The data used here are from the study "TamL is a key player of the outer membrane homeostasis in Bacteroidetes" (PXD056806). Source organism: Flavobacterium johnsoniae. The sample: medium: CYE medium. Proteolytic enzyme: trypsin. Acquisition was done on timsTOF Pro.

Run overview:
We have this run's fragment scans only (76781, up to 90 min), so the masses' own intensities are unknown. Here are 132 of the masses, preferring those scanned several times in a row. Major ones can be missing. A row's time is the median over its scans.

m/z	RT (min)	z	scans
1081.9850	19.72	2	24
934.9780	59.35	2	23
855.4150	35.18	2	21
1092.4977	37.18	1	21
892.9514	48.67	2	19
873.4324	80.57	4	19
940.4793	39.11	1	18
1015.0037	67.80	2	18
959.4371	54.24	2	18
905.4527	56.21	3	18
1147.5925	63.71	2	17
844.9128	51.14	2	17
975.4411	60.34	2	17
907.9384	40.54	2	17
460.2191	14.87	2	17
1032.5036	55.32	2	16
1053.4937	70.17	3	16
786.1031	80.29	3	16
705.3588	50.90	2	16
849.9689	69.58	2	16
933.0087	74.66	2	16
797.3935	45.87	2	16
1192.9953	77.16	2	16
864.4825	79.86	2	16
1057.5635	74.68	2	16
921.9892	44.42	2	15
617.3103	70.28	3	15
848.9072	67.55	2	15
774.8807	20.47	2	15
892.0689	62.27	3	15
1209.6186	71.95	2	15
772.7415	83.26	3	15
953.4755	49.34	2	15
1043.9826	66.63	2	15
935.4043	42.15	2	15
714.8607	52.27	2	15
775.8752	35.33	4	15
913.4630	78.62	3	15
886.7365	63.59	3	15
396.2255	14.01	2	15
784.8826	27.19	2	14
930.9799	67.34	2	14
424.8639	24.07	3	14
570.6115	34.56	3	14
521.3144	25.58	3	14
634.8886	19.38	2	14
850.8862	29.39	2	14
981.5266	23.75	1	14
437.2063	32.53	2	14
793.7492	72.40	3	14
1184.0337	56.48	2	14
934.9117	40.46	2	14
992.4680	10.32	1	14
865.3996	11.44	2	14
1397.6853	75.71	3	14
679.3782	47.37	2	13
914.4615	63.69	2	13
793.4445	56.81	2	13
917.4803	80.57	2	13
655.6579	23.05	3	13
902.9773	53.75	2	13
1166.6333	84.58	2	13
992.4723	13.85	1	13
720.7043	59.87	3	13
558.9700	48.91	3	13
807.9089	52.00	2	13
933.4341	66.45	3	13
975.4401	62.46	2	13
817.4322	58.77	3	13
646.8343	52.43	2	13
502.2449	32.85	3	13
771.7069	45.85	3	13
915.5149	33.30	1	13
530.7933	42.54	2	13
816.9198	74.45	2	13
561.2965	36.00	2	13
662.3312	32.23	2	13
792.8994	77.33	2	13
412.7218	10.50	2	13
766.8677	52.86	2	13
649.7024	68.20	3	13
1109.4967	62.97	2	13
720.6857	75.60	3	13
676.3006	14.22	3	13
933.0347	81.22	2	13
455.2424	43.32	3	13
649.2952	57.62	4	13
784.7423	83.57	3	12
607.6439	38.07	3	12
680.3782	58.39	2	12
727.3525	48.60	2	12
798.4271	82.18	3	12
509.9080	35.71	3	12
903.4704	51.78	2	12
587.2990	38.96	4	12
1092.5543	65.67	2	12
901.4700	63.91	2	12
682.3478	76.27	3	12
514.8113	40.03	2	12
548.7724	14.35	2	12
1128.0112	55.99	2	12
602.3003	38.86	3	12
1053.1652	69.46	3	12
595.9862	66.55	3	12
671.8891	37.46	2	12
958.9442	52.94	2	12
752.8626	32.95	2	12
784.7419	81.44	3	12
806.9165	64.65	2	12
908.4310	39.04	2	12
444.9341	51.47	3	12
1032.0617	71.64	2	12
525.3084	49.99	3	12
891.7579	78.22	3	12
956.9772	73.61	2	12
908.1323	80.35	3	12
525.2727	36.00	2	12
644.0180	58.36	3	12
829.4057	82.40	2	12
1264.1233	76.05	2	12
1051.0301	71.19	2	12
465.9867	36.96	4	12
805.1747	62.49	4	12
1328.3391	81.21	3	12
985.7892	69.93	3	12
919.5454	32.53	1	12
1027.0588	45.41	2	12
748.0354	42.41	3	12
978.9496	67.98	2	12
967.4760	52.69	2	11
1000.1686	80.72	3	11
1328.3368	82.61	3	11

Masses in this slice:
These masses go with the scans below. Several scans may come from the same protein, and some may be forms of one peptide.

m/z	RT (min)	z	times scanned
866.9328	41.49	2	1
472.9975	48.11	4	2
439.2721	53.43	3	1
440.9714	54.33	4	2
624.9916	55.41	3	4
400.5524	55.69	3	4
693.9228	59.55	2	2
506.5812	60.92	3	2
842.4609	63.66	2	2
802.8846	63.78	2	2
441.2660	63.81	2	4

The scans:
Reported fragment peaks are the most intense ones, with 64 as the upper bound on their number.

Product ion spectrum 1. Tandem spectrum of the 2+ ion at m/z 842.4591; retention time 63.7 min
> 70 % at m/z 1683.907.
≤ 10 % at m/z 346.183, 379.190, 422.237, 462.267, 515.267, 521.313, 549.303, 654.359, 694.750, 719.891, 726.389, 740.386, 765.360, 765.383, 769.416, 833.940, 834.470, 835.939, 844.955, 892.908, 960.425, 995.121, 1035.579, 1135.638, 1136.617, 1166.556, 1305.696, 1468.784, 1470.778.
Assigned peaks: 1305.696 (y_12), 1468.784 (y_13 +Y), 549.303 (b_5), 765.383 (b_7 +TD), 769.416 (b_14^2), 726.389 (y_13-NH3^2), 521.313 (a_5), 833.940 (precursor-NH3^2), 1683.907 (precursor)
Top hit: SKYAVTDLFRDVAAK (prob. 0.90)
From: Large ribosomal subunit protein bL17 (rplQ, A5FN14)

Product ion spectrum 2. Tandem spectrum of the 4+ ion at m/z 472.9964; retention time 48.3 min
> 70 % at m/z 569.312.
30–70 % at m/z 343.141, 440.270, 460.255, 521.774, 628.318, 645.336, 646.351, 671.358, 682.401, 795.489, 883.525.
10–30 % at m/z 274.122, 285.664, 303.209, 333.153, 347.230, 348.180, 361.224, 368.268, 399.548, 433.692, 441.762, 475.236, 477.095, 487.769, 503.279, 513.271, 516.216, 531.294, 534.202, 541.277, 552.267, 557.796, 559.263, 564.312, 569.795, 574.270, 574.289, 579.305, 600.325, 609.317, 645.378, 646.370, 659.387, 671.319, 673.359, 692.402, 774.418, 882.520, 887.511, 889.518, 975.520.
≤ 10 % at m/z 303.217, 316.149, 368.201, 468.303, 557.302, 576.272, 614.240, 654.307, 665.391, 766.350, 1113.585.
Assigned peaks: 303.217 (y_2 +KR), 440.270 (y_3 +H), 569.312 (y_4 +E), 682.401 (y_5 +I), 795.489 (y_6 +L), 882.520 (y_7 +S), 441.762 (y_7^2), 521.774 (y_8^2 +C[Carbamidomethyl]), 348.180 (y_8^3), 1113.585 (y_9 +A), 557.302 (y_9^2), 460.255 (b_4), 531.294 (b_5 +A), 645.336 (b_6 +N), 513.271 (y_8-NH3^2), 671.319 (y_11-NH3^2), 628.318 (b_6-NH3)
Top hit: KAM[Oxidation]LANMAC[Carbamidomethyl]SLIEHKR (prob. 0.99)
From: Large ribosomal subunit protein bL17 (rplQ, A5FN14)

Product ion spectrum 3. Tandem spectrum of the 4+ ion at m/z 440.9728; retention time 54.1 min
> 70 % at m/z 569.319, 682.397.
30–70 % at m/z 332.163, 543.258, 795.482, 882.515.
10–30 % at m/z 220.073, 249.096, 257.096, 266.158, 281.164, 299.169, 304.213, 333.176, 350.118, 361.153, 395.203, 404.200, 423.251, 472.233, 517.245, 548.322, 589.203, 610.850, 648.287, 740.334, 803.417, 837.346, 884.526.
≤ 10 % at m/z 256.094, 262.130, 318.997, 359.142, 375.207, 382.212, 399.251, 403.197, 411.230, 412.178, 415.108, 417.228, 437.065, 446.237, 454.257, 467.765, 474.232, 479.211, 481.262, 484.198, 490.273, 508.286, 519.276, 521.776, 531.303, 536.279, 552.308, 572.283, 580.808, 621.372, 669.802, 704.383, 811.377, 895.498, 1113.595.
Relative to scan 2, the neutral mass is about 128.09 Da lighter. Shared peaks include that scan's y_4, y_5, y_6, y_7, y_8^2 and y_9. Shifted by that mass: scan 2's b_4 to 332.163 (b_3 here), b_5 to 403.197 (b_4 here), b_6 to 517.245 (b_5 here).
Assigned peaks: 569.319 (y_4), 682.397 (y_5 +I), 795.482 (y_6 +L), 882.515 (y_7 +S), 521.776 (y_8^2 +C[Carbamidomethyl]), 1113.595 (y_9 +A), 332.163 (b_3 +AM[Oxidation]L), 403.197 (b_4 +A), 517.245 (b_5 +N), 648.287 (b_6 +M), 423.251 (y_3-NH3), 375.207 (a_4), 299.169 (int. LAN), 361.153 (int. C[Carbamidomethyl]SL), 395.203 (int. EHK), 508.286 (int. IEHK)
Top hit: AM[Oxidation]LANMAC[Carbamidomethyl]SLIEHKR (prob. 0.95)
From: Large ribosomal subunit protein bL17 (rplQ, A5FN14)

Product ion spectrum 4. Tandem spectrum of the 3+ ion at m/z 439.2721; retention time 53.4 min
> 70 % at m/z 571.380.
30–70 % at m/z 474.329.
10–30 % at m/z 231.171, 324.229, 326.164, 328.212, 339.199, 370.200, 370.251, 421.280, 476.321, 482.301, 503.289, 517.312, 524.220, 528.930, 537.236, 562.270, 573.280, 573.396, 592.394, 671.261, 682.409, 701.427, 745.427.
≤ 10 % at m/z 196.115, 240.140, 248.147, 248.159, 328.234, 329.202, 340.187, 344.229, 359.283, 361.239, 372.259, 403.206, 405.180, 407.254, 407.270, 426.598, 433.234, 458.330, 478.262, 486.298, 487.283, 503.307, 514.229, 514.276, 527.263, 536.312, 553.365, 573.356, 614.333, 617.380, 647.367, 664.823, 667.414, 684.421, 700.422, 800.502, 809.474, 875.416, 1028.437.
Assigned peaks: 248.159 (y_2 +TK), 361.239 (y_3 +I), 474.329 (y_4 +L), 571.380 (y_5 +P), 700.422 (y_6 +E), 370.251 (b_3 +LKQ), 517.312 (b_4 +F), 745.427 (b_6 +VE), 553.365 (y_5-H2O), 682.409 (y_6-H2O), 324.229 (int. PLI), 340.187 (int. EPL)
Top hit: LKQFVEPLITK (prob. 0.99)
From: Large ribosomal subunit protein bL17 (rplQ, A5FN14)

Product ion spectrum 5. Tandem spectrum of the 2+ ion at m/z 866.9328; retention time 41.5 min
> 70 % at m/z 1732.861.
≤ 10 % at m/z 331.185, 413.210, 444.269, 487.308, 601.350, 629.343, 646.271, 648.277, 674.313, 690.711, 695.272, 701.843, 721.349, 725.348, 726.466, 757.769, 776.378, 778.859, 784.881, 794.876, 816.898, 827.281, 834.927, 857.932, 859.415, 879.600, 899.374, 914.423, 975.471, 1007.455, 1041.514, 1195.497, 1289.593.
Assigned peaks: 413.210 (y_3 +EHK), 1289.593 (y_11), 701.843 (y_12^2 +L), 331.185 (b_3 +KAM), 444.269 (b_4 +L), 629.343 (b_6 +AN), 776.378 (b_7 +M[Oxidation]), 1007.455 (b_9 +AC[Carbamidomethyl]), 725.348 (b_13^2), 784.881 (b_14-H2O^2), 601.350 (a_6), 834.927 (precursor-CH4SO^2), 857.932 (precursor-H2O^2), 1732.861 (precursor)
Top hit: KAMLANM[Oxidation]AC[Carbamidomethyl]SLIEHK (prob. 0.90)
From: Large ribosomal subunit protein bL17 (rplQ, A5FN14)

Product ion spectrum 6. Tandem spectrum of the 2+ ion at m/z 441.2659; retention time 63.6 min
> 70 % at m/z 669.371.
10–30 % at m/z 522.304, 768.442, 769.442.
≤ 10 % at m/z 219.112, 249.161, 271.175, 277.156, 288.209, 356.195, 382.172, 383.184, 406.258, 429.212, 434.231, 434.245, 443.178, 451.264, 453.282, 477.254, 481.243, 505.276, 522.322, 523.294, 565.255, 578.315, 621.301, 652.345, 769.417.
Assigned peaks: 451.264 (y_3 +YLR), 522.304 (y_4 +A), 669.371 (y_5 +F), 768.442 (y_6 +V), 271.175 (y_2-NH3), 434.245 (y_3-NH3), 505.276 (y_4-NH3), 652.345 (y_5-NH3), 219.112 (int. FA), 249.161 (int. YL-CO), 277.156 (int. YL), 481.243 (int. VFAY)
Top hit: IVFAYLR (prob. 0.99)
From: Large ribosomal subunit protein bL17 (rplQ, A5FN14)

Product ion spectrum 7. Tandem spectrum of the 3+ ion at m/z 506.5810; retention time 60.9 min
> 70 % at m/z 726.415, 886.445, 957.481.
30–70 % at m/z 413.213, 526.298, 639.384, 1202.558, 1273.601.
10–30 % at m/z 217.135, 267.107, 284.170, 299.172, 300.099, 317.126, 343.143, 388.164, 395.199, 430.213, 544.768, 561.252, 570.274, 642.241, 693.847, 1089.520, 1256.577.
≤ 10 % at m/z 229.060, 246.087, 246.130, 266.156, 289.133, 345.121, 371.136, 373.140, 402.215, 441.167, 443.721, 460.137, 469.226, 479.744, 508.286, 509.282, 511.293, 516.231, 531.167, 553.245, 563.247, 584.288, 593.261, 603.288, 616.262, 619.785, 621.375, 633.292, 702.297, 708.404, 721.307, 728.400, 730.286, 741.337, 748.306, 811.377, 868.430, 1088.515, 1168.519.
Assigned peaks: 284.170 (y_2 +HK), 413.213 (y_3 +E), 526.298 (y_4 +I), 639.384 (y_5 +L), 726.415 (y_6 +S), 886.445 (y_7 +C[Carbamidomethyl]), 443.721 (y_7^2), 957.481 (y_8 +A), 1088.515 (y_9 +M), 544.768 (y_9^2), 1202.558 (y_10 +N), 1273.601 (y_11 +A), 693.847 (y_12^2 +L), 430.213 (b_4), 561.252 (b_5 +M), 395.199 (y_3-H2O), 508.286 (y_4-H2O), 621.375 (y_5-H2O), 708.404 (y_6-H2O), 868.430 (y_7-H2O), 1256.577 (y_11-NH3), 217.135 (a_2), 402.215 (a_4), 267.107 (int. EH), 299.172 (int. LAN), 317.126 (int. ANM), 388.164 (int. ANMA)
Top hit: MLANMAC[Carbamidomethyl]SLIEHK (prob. 0.99)
From: Large ribosomal subunit protein bL17 (rplQ, A5FN14)

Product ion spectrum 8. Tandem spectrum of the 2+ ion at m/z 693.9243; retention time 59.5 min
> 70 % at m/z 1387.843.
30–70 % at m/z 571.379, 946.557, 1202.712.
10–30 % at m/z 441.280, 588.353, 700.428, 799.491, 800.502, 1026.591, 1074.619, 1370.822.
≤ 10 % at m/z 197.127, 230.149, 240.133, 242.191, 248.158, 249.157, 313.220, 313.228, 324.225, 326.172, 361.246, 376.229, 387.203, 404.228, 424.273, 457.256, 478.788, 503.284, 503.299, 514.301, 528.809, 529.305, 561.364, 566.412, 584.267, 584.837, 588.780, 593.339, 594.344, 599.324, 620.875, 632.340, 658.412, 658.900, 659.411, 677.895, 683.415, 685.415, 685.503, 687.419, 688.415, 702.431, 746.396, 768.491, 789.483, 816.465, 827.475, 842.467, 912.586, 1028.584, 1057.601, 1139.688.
Compared with scan 4, this peptide measures about 71.04 Da heavier. Recurring here: scan 4's y_2, y_3, y_5 and y_6. Moved by the same mass: scan 4's b_3 to 441.280 (b_4 here), b_4 to 588.353 (b_5 here), b_6 to 816.465 (b_7 here).
Assigned peaks: 248.158 (y_2 +TK), 361.246 (y_3 +I), 571.379 (y_5 +PL), 700.428 (y_6 +E), 799.491 (y_7 +V), 946.557 (y_8 +F), 1074.619 (y_9 +Q), 1202.712 (y_10 +K), 658.412 (y_11^2 +L), 313.220 (b_3 +ALK), 441.280 (b_4 +Q), 588.353 (b_5 +F), 687.419 (b_6 +V), 816.465 (b_7 +E), 457.256 (b_8^2 +P), 1026.591 (b_9 +L), 1139.688 (b_10 +I), 620.875 (b_11^2 +T), 230.149 (y_2-H2O), 1057.601 (y_9-NH3), 528.809 (y_9-H2O^2), 529.305 (y_9-NH3^2), 593.339 (y_10-NH3^2), 685.415 (precursor-NH3^2), 326.172 (int. VEP), 404.228 (int. KQF), 503.299 (int. KQFV)
Top hit: ALKQFVEPLITK (prob. 0.99)
From: Large ribosomal subunit protein bL17 (rplQ, A5FN14)

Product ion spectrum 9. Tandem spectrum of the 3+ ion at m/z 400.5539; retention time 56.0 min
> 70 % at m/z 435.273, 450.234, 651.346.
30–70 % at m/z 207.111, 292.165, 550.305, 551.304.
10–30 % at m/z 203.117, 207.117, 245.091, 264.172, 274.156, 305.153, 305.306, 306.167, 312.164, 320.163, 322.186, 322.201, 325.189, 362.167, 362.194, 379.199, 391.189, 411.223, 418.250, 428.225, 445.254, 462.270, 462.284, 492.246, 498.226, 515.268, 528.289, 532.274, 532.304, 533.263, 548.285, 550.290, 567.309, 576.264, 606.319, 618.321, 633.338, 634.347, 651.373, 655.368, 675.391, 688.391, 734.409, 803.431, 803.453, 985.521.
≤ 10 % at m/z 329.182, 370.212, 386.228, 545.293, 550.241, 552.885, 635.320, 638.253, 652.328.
Assigned peaks: 322.186 (y_2 +FR), 435.273 (y_3 +L), 550.305 (y_4 +D), 651.346 (y_5 +T), 411.223 (y_7^2 +AV), 379.199 (b_3 +SKY), 450.234 (b_4 +A), 418.250 (y_3-NH3), 533.263 (y_4-NH3), 633.338 (y_5-H2O), 803.431 (y_7-H2O), 548.285 (y_9-NH3^2), 362.167 (b_3-NH3), 532.274 (b_5-NH3), 462.270 (int. KYAV)
Top hit: SKYAVTDLFR (prob. 0.99)
From: Large ribosomal subunit protein bL17 (rplQ, A5FN14)

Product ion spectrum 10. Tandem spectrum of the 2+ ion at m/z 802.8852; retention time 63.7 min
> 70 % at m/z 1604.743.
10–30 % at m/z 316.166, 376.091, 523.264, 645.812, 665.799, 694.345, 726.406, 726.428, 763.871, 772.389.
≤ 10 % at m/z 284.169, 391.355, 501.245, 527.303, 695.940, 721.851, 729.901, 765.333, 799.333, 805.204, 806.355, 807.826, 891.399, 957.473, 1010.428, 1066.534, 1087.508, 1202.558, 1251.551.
Relative to scan 7, this peptide measures about 87.03 Da heavier. The peaks in common include scan 7's y_2, y_6 and y_8.
Assigned peaks: 284.169 (y_2 +HK), 726.406 (y_6), 957.473 (y_8 +AC[Carbamidomethyl]), 316.166 (b_3 +AML), 501.245 (b_5 +AN), 1604.743 (precursor)
Top hit: AMLANM[Oxidation]AC[Carbamidomethyl]SLIEHK (prob. 0.85)
From: Large ribosomal subunit protein bL17 (rplQ, A5FN14)

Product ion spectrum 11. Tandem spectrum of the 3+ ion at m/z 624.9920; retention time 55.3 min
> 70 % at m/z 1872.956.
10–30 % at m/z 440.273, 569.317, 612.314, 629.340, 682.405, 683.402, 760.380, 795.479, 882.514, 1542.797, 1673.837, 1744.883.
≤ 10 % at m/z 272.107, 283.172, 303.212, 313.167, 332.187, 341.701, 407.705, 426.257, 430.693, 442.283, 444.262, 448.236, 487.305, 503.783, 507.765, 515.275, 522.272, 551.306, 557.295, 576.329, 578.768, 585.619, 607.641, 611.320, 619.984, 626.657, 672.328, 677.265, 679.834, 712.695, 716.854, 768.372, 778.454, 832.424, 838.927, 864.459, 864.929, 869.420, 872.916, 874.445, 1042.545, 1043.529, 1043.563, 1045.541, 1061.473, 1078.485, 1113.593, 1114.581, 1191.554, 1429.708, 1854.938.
Against scan 2, this peptide measures about 16.00 Da lighter. The peaks in common include scan 2's y_2, y_3, y_4, y_5, y_6, y_7, y_9 and y_9^2. Moved by the same mass: that scan's b_4 to 444.262, b_6 to 629.340.
Assigned peaks: 303.212 (y_2 +KR), 440.273 (y_3 +H), 569.317 (y_4 +E), 682.405 (y_5 +I), 341.701 (y_5^2), 795.479 (y_6 +L), 882.514 (y_7 +S), 1042.545 (y_8 +C[Carbamidomethyl]), 1113.593 (y_9 +A), 557.295 (y_9^2), 679.834 (y_11^2 +NM), 1429.708 (y_12 +A), 1542.797 (y_13 +L), 1673.837 (y_14 +M), 1744.883 (y_15 +A), 444.262 (b_4), 629.340 (b_6 +AN), 760.380 (b_7 +M), 1078.485 (b_10 +AC[Carbamidomethyl]S), 1191.554 (b_11 +L), 551.306 (y_4-H2O), 778.454 (y_6-NH3), 313.167 (b_3-H2O), 426.257 (b_4-H2O), 612.314 (b_6-NH3), 407.705 (b_8-NH3^2), 1061.473 (b_10-NH3), 1872.956 (precursor)
Top hit: KAMLANMAC[Carbamidomethyl]SLIEHKR (prob. 0.99)
From: Large ribosomal subunit protein bL17 (rplQ, A5FN14)

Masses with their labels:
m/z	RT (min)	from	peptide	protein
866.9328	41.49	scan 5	KAMLANM[Oxidation]AC[Carbamidomethyl]SLIEHK	rplQ
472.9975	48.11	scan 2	KAM[Oxidation]LANMAC[Carbamidomethyl]SLIEHKR	rplQ
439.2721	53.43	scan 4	LKQFVEPLITK	rplQ
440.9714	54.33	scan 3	AM[Oxidation]LANMAC[Carbamidomethyl]SLIEHKR	rplQ
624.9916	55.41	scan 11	KAMLANMAC[Carbamidomethyl]SLIEHKR	rplQ
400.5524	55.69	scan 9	SKYAVTDLFR	rplQ
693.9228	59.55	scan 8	ALKQFVEPLITK	rplQ
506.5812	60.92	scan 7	MLANMAC[Carbamidomethyl]SLIEHK	rplQ
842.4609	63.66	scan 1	SKYAVTDLFRDVAAK	rplQ
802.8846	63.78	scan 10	AMLANM[Oxidation]AC[Carbamidomethyl]SLIEHK	rplQ
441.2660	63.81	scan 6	IVFAYLR	rplQ

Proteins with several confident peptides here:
- Scans 1, 2, 3, 4, 5, 6, 7, 8, 9, 10 and 11: 10 peptides of Large ribosomal subunit protein bL17 (rplQ, A5FN14). These scans cover residues 18-33, 43-54 and 65-86 of its 163 residues.